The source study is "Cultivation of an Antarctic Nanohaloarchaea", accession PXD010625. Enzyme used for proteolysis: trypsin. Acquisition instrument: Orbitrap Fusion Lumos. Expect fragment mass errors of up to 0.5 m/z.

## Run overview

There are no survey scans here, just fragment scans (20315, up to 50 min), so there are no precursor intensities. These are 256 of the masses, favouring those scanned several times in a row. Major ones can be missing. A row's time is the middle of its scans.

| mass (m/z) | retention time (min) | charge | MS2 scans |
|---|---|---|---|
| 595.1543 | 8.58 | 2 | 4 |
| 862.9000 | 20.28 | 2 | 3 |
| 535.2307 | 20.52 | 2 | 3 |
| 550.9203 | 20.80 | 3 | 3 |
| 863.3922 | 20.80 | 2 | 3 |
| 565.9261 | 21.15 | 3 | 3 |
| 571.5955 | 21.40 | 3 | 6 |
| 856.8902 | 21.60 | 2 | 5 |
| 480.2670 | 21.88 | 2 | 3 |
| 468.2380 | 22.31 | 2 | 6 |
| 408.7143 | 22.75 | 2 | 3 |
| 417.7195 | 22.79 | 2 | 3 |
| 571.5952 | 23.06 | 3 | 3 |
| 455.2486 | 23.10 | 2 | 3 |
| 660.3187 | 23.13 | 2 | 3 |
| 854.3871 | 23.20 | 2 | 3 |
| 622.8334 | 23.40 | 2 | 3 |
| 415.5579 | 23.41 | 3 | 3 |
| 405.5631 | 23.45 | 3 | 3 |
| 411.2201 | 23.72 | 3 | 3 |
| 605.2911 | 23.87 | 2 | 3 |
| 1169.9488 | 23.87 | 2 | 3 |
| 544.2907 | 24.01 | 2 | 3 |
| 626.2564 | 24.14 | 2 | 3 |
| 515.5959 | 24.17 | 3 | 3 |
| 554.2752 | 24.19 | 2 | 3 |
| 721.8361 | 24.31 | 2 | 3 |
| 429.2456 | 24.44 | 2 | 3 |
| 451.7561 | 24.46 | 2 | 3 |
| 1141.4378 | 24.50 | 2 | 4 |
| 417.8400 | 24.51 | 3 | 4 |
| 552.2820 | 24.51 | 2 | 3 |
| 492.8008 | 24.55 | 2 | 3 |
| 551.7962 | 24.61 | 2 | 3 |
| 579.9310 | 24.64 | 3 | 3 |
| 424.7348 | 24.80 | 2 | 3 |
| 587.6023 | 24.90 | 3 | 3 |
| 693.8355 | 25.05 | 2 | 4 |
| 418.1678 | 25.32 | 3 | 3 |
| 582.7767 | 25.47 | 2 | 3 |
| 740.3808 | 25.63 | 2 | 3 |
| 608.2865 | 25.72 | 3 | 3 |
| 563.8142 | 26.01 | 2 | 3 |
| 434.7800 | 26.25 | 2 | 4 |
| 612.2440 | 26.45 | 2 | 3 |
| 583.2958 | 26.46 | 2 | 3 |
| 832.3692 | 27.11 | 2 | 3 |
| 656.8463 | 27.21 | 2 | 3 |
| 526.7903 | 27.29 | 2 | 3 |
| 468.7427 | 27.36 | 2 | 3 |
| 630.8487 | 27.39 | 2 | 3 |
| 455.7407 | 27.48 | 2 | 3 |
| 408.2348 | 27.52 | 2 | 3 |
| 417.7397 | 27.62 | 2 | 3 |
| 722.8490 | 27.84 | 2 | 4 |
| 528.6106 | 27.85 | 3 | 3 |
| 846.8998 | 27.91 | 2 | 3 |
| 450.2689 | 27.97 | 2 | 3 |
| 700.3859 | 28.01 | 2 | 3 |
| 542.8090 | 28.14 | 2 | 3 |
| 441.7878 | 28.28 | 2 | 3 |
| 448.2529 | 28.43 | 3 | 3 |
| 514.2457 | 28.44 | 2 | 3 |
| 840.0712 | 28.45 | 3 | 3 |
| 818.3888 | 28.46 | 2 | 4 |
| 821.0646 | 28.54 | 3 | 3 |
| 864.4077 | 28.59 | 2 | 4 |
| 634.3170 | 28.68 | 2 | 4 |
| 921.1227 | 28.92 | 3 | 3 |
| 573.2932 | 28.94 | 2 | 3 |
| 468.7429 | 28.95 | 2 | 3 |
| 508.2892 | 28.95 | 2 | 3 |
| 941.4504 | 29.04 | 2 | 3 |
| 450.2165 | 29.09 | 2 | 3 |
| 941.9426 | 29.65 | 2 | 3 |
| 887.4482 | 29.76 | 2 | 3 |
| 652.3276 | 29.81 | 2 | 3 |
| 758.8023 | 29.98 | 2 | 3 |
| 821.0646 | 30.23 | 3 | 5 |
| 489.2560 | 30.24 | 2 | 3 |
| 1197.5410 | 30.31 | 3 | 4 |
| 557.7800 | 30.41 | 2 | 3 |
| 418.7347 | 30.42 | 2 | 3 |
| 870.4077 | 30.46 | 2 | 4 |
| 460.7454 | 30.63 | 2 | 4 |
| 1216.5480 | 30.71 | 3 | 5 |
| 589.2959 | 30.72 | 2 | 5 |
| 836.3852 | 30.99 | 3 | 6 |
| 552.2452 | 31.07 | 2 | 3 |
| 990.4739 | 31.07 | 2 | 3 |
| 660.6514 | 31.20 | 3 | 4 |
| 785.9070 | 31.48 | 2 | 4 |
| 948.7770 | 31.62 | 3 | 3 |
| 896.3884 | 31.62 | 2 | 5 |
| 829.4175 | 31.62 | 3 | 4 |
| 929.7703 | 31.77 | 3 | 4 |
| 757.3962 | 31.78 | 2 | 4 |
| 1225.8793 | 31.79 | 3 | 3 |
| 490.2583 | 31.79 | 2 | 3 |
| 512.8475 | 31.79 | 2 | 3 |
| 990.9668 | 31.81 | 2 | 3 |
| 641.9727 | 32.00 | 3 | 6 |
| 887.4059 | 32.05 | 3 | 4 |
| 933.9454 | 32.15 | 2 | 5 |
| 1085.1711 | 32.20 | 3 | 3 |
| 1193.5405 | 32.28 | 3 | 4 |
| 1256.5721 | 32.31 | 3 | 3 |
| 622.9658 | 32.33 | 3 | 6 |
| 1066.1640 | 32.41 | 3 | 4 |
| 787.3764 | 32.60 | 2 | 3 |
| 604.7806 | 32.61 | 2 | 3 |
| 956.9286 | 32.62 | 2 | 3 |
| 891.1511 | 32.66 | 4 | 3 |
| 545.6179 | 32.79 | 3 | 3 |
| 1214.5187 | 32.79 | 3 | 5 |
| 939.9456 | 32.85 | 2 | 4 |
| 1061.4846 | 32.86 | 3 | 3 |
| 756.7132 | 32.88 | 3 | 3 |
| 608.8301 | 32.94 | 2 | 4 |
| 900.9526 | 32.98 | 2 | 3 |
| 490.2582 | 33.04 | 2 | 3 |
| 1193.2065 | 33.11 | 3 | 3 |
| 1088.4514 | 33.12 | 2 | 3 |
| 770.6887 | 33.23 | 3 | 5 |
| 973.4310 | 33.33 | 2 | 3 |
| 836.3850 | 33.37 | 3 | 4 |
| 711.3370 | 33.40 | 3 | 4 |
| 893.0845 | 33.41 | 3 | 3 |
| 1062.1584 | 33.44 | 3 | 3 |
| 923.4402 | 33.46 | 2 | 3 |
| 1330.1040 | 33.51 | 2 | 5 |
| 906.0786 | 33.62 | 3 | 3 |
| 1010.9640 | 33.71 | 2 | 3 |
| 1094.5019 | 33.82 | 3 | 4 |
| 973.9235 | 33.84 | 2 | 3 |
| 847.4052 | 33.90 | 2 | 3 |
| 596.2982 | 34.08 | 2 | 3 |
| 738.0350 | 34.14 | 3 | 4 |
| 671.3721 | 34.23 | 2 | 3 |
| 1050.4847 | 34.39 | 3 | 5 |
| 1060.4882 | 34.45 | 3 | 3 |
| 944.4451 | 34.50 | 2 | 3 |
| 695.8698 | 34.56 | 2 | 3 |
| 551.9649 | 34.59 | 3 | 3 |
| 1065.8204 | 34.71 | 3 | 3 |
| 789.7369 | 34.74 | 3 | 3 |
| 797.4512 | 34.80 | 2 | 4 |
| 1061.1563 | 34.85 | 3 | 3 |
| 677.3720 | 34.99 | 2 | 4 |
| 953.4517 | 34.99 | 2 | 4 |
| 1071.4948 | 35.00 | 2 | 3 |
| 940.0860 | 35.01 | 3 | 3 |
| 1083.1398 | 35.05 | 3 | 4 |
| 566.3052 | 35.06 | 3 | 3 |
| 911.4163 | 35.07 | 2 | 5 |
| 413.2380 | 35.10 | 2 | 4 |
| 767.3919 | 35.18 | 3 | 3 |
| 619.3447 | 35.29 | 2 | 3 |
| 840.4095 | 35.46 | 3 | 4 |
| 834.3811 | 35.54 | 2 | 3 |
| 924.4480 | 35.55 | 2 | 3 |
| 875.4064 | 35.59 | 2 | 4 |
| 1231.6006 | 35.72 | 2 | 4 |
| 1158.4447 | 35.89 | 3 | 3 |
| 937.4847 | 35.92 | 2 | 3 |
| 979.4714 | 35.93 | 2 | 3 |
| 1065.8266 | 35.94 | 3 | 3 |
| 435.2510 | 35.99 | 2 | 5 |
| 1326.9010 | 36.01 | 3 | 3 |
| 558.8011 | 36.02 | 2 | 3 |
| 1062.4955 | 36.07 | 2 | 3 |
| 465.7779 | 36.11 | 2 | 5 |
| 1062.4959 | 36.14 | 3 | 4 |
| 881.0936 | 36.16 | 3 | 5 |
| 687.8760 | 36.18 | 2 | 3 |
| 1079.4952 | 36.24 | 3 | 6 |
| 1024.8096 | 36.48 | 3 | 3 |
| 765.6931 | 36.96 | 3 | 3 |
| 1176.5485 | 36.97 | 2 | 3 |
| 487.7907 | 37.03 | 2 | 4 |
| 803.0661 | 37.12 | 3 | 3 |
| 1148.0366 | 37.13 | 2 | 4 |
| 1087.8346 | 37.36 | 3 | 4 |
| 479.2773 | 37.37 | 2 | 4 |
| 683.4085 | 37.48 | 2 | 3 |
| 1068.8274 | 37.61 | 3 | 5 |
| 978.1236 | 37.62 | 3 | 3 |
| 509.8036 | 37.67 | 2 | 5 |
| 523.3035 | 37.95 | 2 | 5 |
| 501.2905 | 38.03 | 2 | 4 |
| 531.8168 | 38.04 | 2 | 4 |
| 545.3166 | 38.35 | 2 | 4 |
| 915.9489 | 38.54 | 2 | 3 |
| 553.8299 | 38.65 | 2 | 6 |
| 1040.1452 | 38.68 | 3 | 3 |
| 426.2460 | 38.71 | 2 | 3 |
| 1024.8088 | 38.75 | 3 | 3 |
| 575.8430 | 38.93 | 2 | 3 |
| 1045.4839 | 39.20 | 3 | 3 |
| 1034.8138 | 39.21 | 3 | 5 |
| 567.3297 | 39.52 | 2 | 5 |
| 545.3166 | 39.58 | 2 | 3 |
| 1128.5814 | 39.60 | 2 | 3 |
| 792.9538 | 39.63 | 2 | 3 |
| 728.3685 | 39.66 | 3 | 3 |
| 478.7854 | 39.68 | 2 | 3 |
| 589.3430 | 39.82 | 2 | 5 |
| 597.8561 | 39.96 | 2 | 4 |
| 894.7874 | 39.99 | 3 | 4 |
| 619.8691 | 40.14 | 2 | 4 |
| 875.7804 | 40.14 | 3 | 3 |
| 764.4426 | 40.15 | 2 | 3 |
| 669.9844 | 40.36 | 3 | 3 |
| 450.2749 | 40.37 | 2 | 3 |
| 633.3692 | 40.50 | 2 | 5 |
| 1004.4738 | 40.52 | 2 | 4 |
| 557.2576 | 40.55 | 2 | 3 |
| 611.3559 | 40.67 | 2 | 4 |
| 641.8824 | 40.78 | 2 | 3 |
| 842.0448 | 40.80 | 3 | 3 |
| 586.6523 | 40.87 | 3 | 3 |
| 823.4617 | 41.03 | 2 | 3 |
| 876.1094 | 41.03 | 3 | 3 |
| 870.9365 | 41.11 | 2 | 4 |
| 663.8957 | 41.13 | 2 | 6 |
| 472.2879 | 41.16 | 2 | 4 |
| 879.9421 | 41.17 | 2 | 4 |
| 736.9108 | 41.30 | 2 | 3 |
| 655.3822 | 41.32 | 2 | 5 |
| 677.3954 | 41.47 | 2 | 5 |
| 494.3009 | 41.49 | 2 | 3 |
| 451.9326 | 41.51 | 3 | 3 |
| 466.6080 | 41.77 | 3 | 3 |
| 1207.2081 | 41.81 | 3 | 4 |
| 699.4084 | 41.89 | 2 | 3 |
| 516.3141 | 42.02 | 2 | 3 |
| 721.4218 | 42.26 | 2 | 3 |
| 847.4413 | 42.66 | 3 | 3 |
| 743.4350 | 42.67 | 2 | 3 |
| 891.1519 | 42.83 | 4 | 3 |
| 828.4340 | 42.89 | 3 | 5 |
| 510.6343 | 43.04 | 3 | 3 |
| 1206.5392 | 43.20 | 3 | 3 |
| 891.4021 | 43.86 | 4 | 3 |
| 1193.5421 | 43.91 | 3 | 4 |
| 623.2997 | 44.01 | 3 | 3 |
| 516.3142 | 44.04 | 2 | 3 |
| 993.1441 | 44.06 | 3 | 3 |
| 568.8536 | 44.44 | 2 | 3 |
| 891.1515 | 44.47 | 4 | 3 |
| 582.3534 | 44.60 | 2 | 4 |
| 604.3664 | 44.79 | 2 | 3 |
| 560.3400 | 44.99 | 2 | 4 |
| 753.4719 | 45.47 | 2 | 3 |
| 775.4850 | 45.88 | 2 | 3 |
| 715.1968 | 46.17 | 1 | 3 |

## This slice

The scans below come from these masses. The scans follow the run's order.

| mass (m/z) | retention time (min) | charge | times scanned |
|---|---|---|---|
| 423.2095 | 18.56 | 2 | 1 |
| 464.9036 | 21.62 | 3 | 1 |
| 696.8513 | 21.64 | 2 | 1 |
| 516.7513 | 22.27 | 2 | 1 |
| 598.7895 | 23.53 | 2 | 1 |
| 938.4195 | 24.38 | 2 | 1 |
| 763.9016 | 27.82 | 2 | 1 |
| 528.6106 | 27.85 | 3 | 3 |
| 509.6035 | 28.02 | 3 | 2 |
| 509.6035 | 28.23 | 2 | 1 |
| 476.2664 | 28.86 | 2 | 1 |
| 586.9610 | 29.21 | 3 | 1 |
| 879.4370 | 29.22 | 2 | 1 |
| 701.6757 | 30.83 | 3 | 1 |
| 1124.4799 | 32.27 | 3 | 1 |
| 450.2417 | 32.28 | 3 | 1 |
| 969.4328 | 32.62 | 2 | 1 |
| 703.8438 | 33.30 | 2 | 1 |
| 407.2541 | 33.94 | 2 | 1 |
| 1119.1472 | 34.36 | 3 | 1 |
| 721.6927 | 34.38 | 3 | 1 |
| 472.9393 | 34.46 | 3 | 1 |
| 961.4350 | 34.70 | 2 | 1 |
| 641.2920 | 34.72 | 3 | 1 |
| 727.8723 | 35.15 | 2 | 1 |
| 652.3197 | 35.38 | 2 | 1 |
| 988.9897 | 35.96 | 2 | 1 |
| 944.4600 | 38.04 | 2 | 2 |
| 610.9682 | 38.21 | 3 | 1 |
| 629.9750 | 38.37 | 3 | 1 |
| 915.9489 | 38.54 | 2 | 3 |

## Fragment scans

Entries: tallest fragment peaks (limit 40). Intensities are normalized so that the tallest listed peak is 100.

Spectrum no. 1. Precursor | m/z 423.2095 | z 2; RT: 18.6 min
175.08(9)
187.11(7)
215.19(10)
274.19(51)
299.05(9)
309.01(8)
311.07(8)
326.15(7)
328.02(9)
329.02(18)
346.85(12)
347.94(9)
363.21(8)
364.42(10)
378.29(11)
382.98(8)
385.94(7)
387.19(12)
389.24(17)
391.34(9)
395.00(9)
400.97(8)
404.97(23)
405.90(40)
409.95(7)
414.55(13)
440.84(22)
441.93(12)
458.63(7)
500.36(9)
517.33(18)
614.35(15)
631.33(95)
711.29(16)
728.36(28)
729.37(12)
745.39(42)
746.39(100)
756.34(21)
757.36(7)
Fragment ions:
ion	m/z
y1	175.08
b3-H2O	311.07
b3	329.02
y3-NH3	387.19
y4	517.33
y5-H2O	614.35
y6-H2O	728.36
y6-H2O M+1	729.37
y6	746.39
Candidates:
1. VNDLNDR	possible
2. VDNLNDR	unlikely

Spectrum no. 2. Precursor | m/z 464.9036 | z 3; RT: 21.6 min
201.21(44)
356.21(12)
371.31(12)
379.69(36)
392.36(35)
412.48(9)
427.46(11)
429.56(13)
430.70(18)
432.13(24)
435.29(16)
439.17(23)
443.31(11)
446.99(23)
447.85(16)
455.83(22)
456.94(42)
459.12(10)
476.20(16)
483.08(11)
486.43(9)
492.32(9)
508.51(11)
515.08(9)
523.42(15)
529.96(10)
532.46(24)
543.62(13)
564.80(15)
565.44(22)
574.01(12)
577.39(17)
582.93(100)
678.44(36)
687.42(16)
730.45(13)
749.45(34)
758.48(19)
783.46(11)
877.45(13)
Fragment ions:
ion	m/z
a2	201.21
y8++	439.17
y4	476.20
y10++	532.46
y5	577.39
y11++	582.93
y6	678.44
y7	749.45
y8	877.45
Candidates:
1. DITGEKATTEATR	confident

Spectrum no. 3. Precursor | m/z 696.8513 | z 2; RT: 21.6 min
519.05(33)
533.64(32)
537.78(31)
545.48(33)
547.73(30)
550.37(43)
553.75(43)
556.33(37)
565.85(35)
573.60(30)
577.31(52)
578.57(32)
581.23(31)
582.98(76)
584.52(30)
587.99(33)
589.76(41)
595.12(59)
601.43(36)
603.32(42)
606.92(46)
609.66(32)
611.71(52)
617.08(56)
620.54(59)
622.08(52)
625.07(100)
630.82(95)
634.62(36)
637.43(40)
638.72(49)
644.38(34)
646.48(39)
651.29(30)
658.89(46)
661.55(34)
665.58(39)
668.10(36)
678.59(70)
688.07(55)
Fragment ions:
ion	m/z
y5	577.31
b6	644.38
precursor-H2O++	688.07
Candidates:
1. DITGEKATTEATR	probable

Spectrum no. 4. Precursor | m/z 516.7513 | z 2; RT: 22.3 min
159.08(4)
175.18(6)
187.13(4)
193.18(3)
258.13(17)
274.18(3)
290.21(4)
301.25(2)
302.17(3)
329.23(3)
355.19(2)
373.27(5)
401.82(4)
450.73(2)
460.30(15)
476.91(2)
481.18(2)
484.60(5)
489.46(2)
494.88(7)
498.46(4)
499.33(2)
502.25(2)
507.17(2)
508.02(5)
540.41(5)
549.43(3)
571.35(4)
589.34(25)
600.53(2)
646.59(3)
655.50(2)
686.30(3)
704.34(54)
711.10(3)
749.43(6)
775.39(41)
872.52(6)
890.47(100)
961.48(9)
Fragment ions:
ion	m/z
y1	175.18
b3	258.13
y2	274.18
a4	301.25
b4	329.23
y3-H2O	355.19
y3	373.27
y4	460.30
y5-H2O	571.35
y5	589.34
y6-H2O	686.30
y6	704.34
y7	775.39
y8-H2O	872.52
y8	890.47
y9	961.48
Candidates:
1. AADADESVVR	confident

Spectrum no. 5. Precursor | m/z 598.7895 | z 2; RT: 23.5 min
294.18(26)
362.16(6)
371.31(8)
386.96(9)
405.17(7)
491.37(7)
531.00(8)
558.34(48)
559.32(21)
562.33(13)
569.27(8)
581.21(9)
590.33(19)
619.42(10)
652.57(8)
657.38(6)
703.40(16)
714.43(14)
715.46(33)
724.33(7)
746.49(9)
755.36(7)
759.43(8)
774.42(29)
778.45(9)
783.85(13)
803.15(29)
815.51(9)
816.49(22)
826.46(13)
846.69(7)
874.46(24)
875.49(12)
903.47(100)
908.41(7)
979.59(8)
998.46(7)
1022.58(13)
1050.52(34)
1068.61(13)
Fragment ions:
ion	m/z
y2	294.18
b3	371.31
b6	703.40
b7	774.42
y7	826.46
b8	903.47
y9-H2O or a9	1022.58
b9	1050.52
Candidates:
1. RVDTC(cam)AAEFK	confident

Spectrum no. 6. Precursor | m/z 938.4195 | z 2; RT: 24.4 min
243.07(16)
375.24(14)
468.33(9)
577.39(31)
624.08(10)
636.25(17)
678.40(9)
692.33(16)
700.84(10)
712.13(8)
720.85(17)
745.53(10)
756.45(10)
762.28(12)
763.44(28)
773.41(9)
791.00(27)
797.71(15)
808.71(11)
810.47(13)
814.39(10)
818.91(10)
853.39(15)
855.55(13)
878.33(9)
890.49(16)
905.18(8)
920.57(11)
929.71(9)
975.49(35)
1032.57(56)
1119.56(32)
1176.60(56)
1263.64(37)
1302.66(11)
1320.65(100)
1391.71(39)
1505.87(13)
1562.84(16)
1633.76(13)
Fragment ions:
ion	m/z
b2	243.07
y3	375.24
b5-NH3	468.33
y5	577.39
y6	692.33
y7	763.44
y8	878.33
precursor-H2O++	929.71
y9	975.49
y10	1032.57
y11	1119.56
y12	1176.60
y13	1263.64
y14-H2O	1302.66
y14	1320.65
y15	1391.71
y16	1505.87
y17	1562.84
y18	1633.76
Candidates:
1. IEAGNAGSGSGPDADSDSLR	confident

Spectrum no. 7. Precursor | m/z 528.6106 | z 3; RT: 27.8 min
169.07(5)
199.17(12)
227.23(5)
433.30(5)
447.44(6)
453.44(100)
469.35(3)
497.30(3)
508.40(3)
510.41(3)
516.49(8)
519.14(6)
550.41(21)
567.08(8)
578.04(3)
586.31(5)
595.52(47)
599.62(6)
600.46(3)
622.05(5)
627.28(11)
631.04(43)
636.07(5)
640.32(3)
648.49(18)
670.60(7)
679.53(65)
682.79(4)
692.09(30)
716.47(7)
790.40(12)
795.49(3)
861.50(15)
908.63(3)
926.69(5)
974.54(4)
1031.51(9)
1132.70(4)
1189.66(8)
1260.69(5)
Fragment ions:
ion	m/z
a2	199.17
b2	227.23
y3	433.30
y12+++	453.44
y8++	516.49
y9++	567.08
y10-H2O++	586.31
y10++	595.52
y11-H2O++	622.05
y4	627.28
y11++	631.04
y12++	679.53
y5	790.40
y6	861.50
y7	974.54
y8	1031.51
y9	1132.70
y10	1189.66
y11	1260.69
Candidates:
1. LIPAGTGLAYH(cam)EER	likely
2. LIPAGTGLAYHE(cam)ER	unlikely
3. LIPAGTGLAYHEE(cam)R	unlikely

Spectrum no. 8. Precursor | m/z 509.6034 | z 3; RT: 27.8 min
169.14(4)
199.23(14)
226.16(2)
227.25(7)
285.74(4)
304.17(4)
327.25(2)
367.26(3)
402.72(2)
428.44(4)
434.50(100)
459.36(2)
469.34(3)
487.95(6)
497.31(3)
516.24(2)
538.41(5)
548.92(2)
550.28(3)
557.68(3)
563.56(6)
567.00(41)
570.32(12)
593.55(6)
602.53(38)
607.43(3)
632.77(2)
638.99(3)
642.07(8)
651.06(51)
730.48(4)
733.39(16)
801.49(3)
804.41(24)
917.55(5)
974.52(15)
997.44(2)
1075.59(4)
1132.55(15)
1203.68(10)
Fragment ions:
ion	m/z
a2	199.23
b2	227.25
y4++	285.74
y2	304.17
y6++	402.72
y12+++	434.50
y7++	459.36
y8++	487.95
y9++	538.41
y10++	567.00
y4	570.32
y11++	602.53
y12-H2O++	642.07
y12++	651.06
y5	733.39
y6	804.41
y7	917.55
y8	974.52
y9	1075.59
y10	1132.55
y11	1203.68
Candidates:
1. LIPAGTGLAYHEER	confident

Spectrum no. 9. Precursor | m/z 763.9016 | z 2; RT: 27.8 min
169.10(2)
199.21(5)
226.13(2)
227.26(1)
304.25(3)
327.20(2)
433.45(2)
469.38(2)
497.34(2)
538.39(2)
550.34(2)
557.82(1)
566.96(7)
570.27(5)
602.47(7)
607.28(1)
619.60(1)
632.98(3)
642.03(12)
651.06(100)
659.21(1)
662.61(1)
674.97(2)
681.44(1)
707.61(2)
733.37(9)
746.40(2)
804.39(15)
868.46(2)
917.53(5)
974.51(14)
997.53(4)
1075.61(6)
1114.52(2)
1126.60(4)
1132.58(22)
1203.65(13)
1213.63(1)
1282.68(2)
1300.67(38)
Same neutral mass as scan 8, at another charge and at about the same time. The peaks in common include that scan's y8, y9, y9++, y10, y10++, y11, y11++ and y12++.
Fragment ions:
ion	m/z
a2	199.21
y2	304.25
y9++	538.39
y10++	566.96
y4	570.27
y11++	602.47
y12-H2O++	642.03
y12++	651.06
y5	733.37
y6	804.39
y7	917.53
y8	974.51
y9	1075.61
y10-H2O	1114.52
y10	1132.58
y11	1203.65
y12-H2O	1282.68
y12	1300.67
Candidates:
1. LIPAGTGLAYHEER	confident

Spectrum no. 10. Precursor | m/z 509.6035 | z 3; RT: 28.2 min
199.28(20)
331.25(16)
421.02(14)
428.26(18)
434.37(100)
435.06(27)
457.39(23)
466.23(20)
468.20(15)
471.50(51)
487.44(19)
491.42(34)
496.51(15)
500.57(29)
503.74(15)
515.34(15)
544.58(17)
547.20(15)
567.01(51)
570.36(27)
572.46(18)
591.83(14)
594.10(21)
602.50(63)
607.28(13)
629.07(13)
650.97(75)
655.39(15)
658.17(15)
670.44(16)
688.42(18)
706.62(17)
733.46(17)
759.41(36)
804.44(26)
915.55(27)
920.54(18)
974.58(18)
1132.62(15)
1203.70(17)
The same neutral mass as scan 9, in a different charge state and at about the same time. The peaks in common include that scan's y5, y6, y8, y10, y10++, y11, y11++ and y12++.
Fragment ions:
ion	m/z
a2	199.28
y12+++ or b5-H2O	434.37
precursor-H2O+++	503.74
y10++	567.01
y4	570.36
y11++	602.50
y12++	650.97
y5	733.46
y6	804.44
y8	974.58
y10	1132.62
y11	1203.70
Candidates:
1. LIPAGTGLAYHEER	confident

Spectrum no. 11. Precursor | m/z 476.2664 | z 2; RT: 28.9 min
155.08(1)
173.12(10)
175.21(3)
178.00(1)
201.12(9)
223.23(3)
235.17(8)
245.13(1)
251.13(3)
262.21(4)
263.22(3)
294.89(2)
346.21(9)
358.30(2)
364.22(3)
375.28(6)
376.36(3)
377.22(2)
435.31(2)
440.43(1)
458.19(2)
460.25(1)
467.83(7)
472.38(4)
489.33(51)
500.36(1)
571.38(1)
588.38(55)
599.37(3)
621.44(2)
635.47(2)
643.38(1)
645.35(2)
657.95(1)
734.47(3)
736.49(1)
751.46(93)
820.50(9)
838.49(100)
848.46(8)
Fragment ions:
ion	m/z
a2	173.12
y1	175.21
b2	201.12
y2	262.21
b3-H2O	346.21
b3	364.22
y3	375.28
y4-NH3	472.38
y4	489.33
y5	588.38
y6-NH3	734.47
y6	751.46
y7-H2O	820.50
y7	838.49
Candidates:
1. LSYVNLSR	confident

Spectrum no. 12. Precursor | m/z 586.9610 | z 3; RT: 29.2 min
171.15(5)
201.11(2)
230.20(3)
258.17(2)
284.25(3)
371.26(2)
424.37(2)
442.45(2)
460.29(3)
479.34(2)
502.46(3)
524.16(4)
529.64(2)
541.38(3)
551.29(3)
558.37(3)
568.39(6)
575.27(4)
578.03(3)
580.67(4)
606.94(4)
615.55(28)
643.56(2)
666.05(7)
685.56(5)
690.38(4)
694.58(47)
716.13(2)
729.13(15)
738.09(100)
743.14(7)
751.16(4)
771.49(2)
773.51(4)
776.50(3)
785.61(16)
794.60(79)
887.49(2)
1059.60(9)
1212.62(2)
Fragment ions:
ion	m/z
b2	171.15
b3	284.25
b4	371.26
y3	460.29
y8++	502.46
y4	575.27
precursor-H2O+++	580.67
y10++	615.55
y11++	666.05
y5	690.38
y12++	694.58
y13-H2O++	729.13
y13++	738.09
y14-H2O++	785.61
y14++	794.60
y7-NH3	887.49
y10-NH3	1212.62
Candidates:
1. GILSGTPEVVDDDRER via the M+1 peak	confident

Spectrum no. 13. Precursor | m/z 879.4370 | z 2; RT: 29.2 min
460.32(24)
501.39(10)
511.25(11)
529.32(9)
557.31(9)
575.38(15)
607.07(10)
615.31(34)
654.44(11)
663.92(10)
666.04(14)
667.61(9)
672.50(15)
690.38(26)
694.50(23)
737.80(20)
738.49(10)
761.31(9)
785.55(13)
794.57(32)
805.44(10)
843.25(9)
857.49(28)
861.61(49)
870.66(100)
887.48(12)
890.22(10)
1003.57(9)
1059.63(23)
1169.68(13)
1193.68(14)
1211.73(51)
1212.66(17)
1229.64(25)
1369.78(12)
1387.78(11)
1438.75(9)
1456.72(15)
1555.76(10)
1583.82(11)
Fragment ions:
ion	m/z
y3	460.32
a6	501.39
b6-H2O	511.25
b6	529.32
y4-H2O	557.31
y4	575.38
y10++	615.31
y11++	666.04
y5	690.38
y12++	694.50
y13++	737.80
y14-H2O++	785.55
y14++	794.57
y6	805.44
precursor-H2O++	870.66
y7-NH3	887.48
y8	1003.57
y10	1229.64
y12-H2O	1369.78
y12	1387.78
y13-H2O	1456.72
b15	1583.82
Candidates:
1. GILSGTPEVVDDDRER	confident

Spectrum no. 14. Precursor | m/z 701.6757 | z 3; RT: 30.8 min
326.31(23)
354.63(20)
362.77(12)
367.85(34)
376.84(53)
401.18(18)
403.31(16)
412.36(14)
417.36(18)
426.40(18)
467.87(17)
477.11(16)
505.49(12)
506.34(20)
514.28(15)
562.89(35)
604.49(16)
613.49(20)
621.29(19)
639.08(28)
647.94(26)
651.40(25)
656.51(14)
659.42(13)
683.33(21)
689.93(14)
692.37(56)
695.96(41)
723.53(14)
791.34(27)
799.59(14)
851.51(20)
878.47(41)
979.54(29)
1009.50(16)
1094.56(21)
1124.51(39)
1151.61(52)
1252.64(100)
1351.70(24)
Fragment ions:
ion	m/z
b5++	326.31
b6++	376.84
b3	401.18
b7++	426.40
b8++	477.11
b9++	505.49
y4	506.34
b4	514.28
b10++	562.89
b11-H2O++	604.49
b11++	613.49
y5	621.29
b12-H2O++	647.94
b5	651.40
y6	692.37
precursor-H2O+++	695.96
y7	791.34
b15++	799.59
b7	851.51
y8	878.47
y9	979.54
b9	1009.50
y10	1094.56
b10	1124.51
y11	1151.61
y12	1252.64
y13	1351.70
Candidates:
1. REDLHTVTGDTSVADLMSR	confident

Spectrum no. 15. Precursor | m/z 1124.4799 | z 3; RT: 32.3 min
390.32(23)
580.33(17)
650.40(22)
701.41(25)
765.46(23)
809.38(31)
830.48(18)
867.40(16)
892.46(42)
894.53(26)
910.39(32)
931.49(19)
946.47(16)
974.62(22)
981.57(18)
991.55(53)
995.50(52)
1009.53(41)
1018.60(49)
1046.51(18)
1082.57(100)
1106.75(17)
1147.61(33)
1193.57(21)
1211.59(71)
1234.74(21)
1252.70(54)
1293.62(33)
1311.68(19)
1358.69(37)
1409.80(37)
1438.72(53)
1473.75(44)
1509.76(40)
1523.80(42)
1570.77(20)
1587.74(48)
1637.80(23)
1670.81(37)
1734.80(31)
Fragment ions:
ion	m/z
y4	390.32
b5	580.33
y6	650.40
y7	765.46
b7	809.38
b8-H2O	892.46
y8	894.53
b8	910.39
a9	981.57
b9-H2O	991.55
y9	995.50
b9	1009.53
y10	1082.57
y11-H2O	1193.57
y11	1211.59
b11-H2O	1234.74
b11	1252.70
y12	1358.69
b13	1438.72
y13	1473.75
b14	1509.76
y14-NH3	1570.77
y14	1587.74
b15	1637.80
y15	1734.80
Candidates:
1. VVDEHNDTVNEGEAQFNDFESTEDM(ox)LGSAR	confident

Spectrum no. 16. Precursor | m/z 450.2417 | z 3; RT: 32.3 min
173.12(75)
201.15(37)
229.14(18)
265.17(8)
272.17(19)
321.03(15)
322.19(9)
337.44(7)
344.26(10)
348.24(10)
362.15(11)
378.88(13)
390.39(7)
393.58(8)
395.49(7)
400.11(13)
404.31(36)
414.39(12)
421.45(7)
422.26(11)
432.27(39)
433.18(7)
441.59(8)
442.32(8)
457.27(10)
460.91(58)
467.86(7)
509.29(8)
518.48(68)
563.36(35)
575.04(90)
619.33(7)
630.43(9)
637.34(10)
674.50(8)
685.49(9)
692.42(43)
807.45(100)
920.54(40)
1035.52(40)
Fragment ions:
ion	m/z
a2	173.12
b2	201.15
y2	272.17
b7++	393.58
y6++	404.31
y10+++	421.45
y7++	460.91
y8-H2O++	509.29
y8++	518.48
y4	563.36
y9++	575.04
y5-H2O	674.50
y5	692.42
y6	807.45
y7	920.54
y8	1035.52
Candidates:
1. SLLDIDEYKPR	confident

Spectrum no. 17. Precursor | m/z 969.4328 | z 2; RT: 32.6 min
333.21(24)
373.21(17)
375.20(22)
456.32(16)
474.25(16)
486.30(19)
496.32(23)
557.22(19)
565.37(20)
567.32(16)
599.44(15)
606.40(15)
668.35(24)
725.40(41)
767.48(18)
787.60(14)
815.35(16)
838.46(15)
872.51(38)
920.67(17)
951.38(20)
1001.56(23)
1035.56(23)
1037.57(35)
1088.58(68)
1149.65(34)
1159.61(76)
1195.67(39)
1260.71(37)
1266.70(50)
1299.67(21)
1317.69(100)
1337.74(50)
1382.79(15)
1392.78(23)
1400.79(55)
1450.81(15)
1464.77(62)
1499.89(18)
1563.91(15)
Fragment ions: none
Candidates: unidentified

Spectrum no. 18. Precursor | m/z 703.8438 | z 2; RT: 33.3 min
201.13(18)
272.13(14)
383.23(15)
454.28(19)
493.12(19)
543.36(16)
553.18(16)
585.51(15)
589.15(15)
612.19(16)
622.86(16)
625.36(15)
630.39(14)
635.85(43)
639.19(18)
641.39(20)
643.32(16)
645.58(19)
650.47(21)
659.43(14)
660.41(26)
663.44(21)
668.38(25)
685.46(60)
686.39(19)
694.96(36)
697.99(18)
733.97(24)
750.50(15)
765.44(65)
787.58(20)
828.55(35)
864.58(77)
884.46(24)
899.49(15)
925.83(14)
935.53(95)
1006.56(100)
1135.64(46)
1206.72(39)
Fragment ions:
ion	m/z
b2	201.13
b3	272.13
b4-H2O	383.23
b5-H2O	454.28
b6	543.36
y13-H2O++	630.39
y6	650.47
precursor-H2O++	694.96
y7	765.44
y8	864.58
y9	935.53
y10	1006.56
y11	1135.64
y12	1206.72
Candidates:
1. EAAEAAVDFADGLK	confident

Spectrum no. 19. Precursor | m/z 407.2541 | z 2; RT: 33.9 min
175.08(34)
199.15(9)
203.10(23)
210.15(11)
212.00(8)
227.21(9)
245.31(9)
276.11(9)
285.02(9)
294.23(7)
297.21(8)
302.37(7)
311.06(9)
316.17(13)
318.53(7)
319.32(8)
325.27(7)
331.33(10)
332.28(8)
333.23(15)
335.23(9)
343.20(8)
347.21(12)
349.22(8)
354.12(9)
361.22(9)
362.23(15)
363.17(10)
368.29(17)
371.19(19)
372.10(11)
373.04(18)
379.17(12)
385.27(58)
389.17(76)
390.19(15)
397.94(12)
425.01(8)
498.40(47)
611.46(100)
Fragment ions:
ion	m/z
y1 or a2	175.08
b2	203.10
b3	316.17
y3-NH3	368.29
y3	385.27
y4	498.40
y5	611.46
Candidates:
1. AMLLPIR	confident

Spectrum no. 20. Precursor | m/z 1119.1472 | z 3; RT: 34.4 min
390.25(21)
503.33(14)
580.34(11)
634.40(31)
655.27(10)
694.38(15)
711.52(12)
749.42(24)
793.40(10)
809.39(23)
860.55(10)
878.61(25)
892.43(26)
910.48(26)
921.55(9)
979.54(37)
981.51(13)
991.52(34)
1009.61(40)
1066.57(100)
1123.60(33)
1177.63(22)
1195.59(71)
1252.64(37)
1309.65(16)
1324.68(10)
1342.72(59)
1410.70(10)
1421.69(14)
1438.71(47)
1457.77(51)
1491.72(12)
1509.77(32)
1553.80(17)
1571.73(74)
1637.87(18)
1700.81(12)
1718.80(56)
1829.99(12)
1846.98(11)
Against scan 15, the neutral mass is about 16.00 Da lighter. Recurring here: scan 15's b7, b8, b9, b11, b13, b14, b15 and y4. Shifted by that mass: that scan's y6 to 634.40, y7 to 749.42, y8 to 878.61, y9 to 979.54, y10 to 1066.57.
Fragment ions:
ion	m/z
y4	390.25
y5	503.33
b5	580.34
y6	634.40
b12++	655.27
b6	694.38
y7	749.42
b7	809.39
y8	878.61
b8-H2O	892.43
b8	910.48
y9	979.54
a9	981.51
b9-H2O	991.52
b9	1009.61
y10	1066.57
b10	1123.60
y11-H2O	1177.63
y11	1195.59
b11	1252.64
b12	1309.65
y12-H2O	1324.68
y12	1342.72
a13	1410.70
b13-NH3	1421.69
b13	1438.71
y13	1457.77
b14-H2O	1491.72
b14	1509.77
y14-H2O	1553.80
y14	1571.73
b15	1637.87
y15-H2O	1700.81
y15	1718.80
y16	1846.98
Candidates:
1. VVDEHNDTVNEGEAQFNDFESTEDMLGSAR	confident

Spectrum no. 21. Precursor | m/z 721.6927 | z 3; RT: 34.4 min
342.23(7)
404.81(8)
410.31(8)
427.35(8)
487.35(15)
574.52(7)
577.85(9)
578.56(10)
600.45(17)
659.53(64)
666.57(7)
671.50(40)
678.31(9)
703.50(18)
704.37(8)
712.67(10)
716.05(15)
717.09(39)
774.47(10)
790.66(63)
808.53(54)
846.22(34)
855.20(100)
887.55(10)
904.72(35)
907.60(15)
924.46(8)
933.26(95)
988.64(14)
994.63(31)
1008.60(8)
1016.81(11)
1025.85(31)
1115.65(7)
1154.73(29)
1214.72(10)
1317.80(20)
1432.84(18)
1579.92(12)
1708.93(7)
Fragment ions:
ion	m/z
y3-NH3	342.23
y7++	404.81
a5	427.35
y4	487.35
y10++	577.85
y5	600.45
y11++	659.53
y6	671.50
b12++	678.31
a7	703.50
precursor-H2O+++	716.05
y12++	717.09
y13++	790.66
y7	808.53
y14++	855.20
y15++	904.72
y8	907.60
y16++	933.26
y9	994.63
y18-H2O++	1016.81
y18++	1025.85
y10	1154.73
y11	1317.80
y12	1432.84
y13	1579.92
y14	1708.93
Candidates:
1. IGQGVEFDYC(cam)SVHAIQALR	confident

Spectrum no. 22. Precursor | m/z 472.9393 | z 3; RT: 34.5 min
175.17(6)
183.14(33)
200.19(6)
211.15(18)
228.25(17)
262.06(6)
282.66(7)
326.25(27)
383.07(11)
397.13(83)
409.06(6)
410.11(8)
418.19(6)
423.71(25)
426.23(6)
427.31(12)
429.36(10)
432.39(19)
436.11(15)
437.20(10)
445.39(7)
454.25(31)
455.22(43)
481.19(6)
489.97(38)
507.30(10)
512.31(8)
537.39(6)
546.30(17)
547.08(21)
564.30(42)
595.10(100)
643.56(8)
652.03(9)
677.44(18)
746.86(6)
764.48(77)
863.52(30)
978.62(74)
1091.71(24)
Fragment ions:
ion	m/z
y1	175.17
a2	200.19
b2-NH3	211.15
b2	228.25
y7++	383.07
y11+++	397.13
y8++	432.39
b9++	455.22
y9++	489.97
y4	507.30
y10-H2O++	537.39
y10++ or y5-H2O	546.30
y5	564.30
y11++	595.10
y12++	652.03
y6	677.44
y7	764.48
y8	863.52
y9	978.62
y10	1091.71
Candidates:
1. LNPLDVSLGGFKR via the M+1 peak	confident

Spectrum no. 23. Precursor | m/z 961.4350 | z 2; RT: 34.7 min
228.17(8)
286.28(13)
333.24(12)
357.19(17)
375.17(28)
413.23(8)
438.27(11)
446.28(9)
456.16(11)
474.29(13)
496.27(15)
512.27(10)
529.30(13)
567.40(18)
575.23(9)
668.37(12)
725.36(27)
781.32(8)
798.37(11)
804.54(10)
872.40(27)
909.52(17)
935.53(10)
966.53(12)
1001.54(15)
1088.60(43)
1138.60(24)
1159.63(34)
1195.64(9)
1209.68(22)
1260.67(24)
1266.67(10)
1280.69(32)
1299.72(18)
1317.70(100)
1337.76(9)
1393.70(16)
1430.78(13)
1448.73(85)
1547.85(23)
Fragment ions: none
Candidates: no confident match

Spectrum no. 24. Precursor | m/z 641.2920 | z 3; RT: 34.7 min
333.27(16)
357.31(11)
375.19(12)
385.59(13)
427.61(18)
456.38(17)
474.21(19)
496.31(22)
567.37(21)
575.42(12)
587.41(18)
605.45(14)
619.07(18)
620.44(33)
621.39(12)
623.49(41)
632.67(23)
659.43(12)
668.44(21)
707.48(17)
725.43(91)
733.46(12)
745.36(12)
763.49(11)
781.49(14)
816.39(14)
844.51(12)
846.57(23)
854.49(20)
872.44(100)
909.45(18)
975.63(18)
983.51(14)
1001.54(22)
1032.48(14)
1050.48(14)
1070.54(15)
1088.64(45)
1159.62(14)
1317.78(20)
Fragment ions: none
Candidates: no peptide assigned

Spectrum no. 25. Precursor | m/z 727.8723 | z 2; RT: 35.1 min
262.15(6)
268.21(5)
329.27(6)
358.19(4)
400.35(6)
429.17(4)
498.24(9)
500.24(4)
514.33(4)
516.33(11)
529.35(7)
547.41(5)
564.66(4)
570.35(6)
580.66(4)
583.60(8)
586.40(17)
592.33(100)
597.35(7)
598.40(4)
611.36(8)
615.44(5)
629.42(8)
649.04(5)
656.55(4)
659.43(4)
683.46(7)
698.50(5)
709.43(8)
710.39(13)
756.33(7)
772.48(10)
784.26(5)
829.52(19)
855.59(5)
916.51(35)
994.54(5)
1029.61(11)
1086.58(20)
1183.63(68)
Fragment ions:
ion	m/z
y3	329.27
y4	400.35
y5	529.35
y6	586.40
y12++	592.33
y13++	649.04
b8	683.46
y7	772.48
y8	829.52
y9	916.51
y10	1029.61
y11	1086.58
y12	1183.63
Candidates:
1. TGIPGLSGWGEAPGR	confident

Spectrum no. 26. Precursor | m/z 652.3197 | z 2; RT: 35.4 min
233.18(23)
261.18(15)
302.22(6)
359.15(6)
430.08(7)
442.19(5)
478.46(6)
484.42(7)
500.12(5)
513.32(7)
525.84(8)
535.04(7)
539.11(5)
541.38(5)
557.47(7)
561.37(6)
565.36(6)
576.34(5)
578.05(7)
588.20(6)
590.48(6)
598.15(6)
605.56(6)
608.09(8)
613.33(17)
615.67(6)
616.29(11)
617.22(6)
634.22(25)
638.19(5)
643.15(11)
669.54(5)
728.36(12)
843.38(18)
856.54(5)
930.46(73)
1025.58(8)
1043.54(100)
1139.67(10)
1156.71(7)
Fragment ions:
ion	m/z
a2	233.18
b2	261.18
b5	576.34
y4	613.33
precursor-H2O++	643.15
y5	728.36
y6	843.38
y7	930.46
y8-H2O	1025.58
y8	1043.54
y9	1156.71
Candidates:
1. FLLSDDYQFR	confident

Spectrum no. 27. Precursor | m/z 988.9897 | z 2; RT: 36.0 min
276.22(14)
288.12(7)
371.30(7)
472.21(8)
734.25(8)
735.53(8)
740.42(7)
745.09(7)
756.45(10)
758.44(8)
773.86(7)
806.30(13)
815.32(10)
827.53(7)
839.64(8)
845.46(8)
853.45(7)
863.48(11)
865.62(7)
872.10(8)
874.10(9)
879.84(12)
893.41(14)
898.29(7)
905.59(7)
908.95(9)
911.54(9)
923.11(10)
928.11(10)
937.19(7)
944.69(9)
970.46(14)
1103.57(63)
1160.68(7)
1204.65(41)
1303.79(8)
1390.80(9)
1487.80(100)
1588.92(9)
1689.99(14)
Fragment ions:
ion	m/z
y2	276.22
b2	288.12
b3-H2O	371.30
b4-H2O	472.21
y14-H2O++	735.53
b7-NH3	756.45
y7	806.30
y16++	845.46
y8	893.41
y10	1103.57
y11	1204.65
y12	1303.79
y13	1390.80
y14	1487.80
y15	1588.92
y16	1689.99
Candidates:
1. WTTTPSVTPLSWSAADTR	confident

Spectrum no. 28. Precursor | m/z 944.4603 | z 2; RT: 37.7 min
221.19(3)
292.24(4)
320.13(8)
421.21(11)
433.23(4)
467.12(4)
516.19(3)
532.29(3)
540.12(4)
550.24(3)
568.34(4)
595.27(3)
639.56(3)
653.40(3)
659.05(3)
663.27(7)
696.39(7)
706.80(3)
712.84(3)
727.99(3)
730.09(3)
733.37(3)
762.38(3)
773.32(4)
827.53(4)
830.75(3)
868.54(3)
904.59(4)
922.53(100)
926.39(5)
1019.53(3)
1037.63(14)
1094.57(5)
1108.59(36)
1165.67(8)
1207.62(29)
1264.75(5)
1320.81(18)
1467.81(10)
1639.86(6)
Fragment ions:
ion	m/z
a2	221.19
b3	421.21
b4-H2O	550.24
b4	568.34
a5	653.40
b5-H2O	663.27
y6	696.39
b6-H2O	762.38
y8-H2O	904.59
y8	922.53
y9-H2O	1019.53
y9	1037.63
y10	1108.59
y11	1207.62
y12	1320.81
y13	1467.81
y14	1639.86
Candidates:
1. TFD(cam)FLVADPETGYTVR	probable
2. (cam)-TFDFLVADPETGYTVR	unlikely

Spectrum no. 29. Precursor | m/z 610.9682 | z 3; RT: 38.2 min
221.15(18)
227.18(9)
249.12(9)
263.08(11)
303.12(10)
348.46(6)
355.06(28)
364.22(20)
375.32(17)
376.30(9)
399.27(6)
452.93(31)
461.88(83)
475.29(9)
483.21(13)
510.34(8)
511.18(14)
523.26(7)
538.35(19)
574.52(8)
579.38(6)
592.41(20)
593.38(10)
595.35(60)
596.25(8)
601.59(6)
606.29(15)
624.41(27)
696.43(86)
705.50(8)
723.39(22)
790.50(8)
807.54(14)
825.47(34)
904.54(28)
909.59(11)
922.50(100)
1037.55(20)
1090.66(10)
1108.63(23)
Relative to scan 28, this peptide measures about 57.02 Da lighter. Recurring here: that scan's y6, y8, y9 and y10. Shifted by that mass: scan 28's b3 to 364.22, b4 to 511.18.
Fragment ions:
ion	m/z
a2	221.15
b2	249.12
b3	364.22
y3	375.32
y8-H2O++	452.93
y8++	461.88
y9-H2O++	510.34
b4	511.18
y4	538.35
y5	595.35
y5 M+1	596.25
b5-H2O	606.29
b5	624.41
y6	696.43
b6-H2O	705.50
b6	723.39
y7-H2O	807.54
y7	825.47
y8-H2O	904.54
b8	909.59
y8	922.50
y9	1037.55
y10	1108.63
Candidates:
1. TFDFLVADPETGYTVR	confident

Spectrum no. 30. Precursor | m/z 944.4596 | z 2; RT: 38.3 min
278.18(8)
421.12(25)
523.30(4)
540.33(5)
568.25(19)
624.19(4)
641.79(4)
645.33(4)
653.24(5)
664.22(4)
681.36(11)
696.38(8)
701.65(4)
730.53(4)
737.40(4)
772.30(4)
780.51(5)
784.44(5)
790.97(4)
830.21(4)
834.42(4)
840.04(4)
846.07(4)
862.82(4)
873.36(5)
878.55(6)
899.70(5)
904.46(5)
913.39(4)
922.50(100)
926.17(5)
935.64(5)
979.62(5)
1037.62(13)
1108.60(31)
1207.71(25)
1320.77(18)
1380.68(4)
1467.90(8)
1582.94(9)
The same precursor as scan 28. A modification may sit on another residue here, which would move the fragments between the two sites. The peaks in common include scan 28's b4, y6, y8, y9, y10, y11, y12 and y13.
Fragment ions:
ion	m/z
a2	278.18
b3	421.12
a4	540.33
b4	568.25
b5	681.36
y6	696.38
b6	780.51
y8-H2O	904.46
y8	922.50
precursor-H2O++	935.64
y9	1037.62
y10	1108.60
y11	1207.71
y12	1320.77
y13	1467.90
y14	1582.94
Candidates:
1. (cam)-TFDFLVADPETGYTVR	likely
2. TFD(cam)FLVADPETGYTVR	unlikely

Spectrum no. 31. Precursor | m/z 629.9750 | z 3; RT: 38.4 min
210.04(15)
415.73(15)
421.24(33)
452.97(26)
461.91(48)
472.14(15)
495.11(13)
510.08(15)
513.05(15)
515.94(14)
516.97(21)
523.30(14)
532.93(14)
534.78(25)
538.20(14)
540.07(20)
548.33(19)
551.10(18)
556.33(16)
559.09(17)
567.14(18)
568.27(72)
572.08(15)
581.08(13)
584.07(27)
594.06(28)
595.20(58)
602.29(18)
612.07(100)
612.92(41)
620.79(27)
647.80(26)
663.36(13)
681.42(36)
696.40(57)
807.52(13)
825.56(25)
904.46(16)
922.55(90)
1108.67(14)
Same neutral mass as scan 28, at another charge. A modification may sit on another residue here, which would move the fragments between the two sites. Recurring here: scan 28's b3, b4, y6, y8 and y10.
Fragment ions:
ion	m/z
b3	421.24
y8-H2O++	452.97
y8++	461.91
b9-H2O++	523.30
b4	568.27
y5	595.20
b11++	647.80
b5-H2O	663.36
b5	681.42
y6	696.40
y7	825.56
y8	922.55
y10	1108.67
Candidates:
1. (cam)-TFDFLVADPETGYTVR	likely

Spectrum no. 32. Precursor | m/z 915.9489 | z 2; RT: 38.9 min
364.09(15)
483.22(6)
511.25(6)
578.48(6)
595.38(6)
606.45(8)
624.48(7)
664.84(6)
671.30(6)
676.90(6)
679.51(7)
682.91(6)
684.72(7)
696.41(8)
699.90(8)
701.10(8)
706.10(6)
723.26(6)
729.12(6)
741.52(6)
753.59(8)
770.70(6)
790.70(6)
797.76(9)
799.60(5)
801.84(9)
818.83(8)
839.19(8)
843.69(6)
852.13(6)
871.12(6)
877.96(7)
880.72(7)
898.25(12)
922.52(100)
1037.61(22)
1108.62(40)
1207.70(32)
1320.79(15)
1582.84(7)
Same neutral mass as scan 29, at another charge. Shared peaks include that scan's b3, b4, b5, y5, y6, y8, y9 and y10.
Fragment ions:
ion	m/z
b3	364.09
a4	483.22
b4	511.25
y5-NH3	578.48
y5	595.38
b5-H2O	606.45
b5	624.48
y6-NH3	679.51
y6	696.41
y8	922.52
y9	1037.61
y10	1108.62
y11	1207.70
y12	1320.79
y14	1582.84
Candidates:
1. TFDFLVADPETGYTVR	confident

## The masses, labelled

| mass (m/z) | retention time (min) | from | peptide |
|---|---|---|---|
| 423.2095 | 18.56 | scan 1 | VNDLNDR (only a guess) |
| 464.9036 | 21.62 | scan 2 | DITGEKATTEATR |
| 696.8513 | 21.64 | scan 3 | DITGEKATTEATR |
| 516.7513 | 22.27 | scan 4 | AADADESVVR |
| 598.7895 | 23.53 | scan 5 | RVDTC(cam)AAEFK |
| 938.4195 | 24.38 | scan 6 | IEAGNAGSGSGPDADSDSLR |
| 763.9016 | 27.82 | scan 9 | LIPAGTGLAYHEER |
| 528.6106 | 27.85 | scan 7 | LIPAGTGLAYH(cam)EER (uncertain) |
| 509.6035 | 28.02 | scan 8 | LIPAGTGLAYHEER |
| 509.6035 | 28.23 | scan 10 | LIPAGTGLAYHEER |
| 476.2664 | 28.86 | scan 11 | LSYVNLSR |
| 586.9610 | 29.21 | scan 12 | GILSGTPEVVDDDRER via the M+1 peak |
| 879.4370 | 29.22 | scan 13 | GILSGTPEVVDDDRER |
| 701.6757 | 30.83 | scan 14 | REDLHTVTGDTSVADLMSR |
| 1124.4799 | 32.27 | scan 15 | VVDEHNDTVNEGEAQFNDFESTEDM(ox)LGSAR |
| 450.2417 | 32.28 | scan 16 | SLLDIDEYKPR |
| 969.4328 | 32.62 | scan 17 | unlabelled |
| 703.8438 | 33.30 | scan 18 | EAAEAAVDFADGLK |
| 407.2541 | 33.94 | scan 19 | AMLLPIR |
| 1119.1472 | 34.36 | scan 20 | VVDEHNDTVNEGEAQFNDFESTEDMLGSAR |
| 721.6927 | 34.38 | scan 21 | IGQGVEFDYC(cam)SVHAIQALR |
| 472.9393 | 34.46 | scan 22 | LNPLDVSLGGFKR via the M+1 peak |
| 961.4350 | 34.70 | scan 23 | unlabelled |
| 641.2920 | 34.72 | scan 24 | unlabelled |
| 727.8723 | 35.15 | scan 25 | TGIPGLSGWGEAPGR |
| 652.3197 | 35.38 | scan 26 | FLLSDDYQFR |
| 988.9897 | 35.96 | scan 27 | WTTTPSVTPLSWSAADTR |
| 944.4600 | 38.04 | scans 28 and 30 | TFD(cam)FLVADPETGYTVR (site uncertain) |
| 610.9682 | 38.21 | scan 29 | TFDFLVADPETGYTVR |
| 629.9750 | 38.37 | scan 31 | (cam)-TFDFLVADPETGYTVR (uncertain) |
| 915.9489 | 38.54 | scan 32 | TFDFLVADPETGYTVR |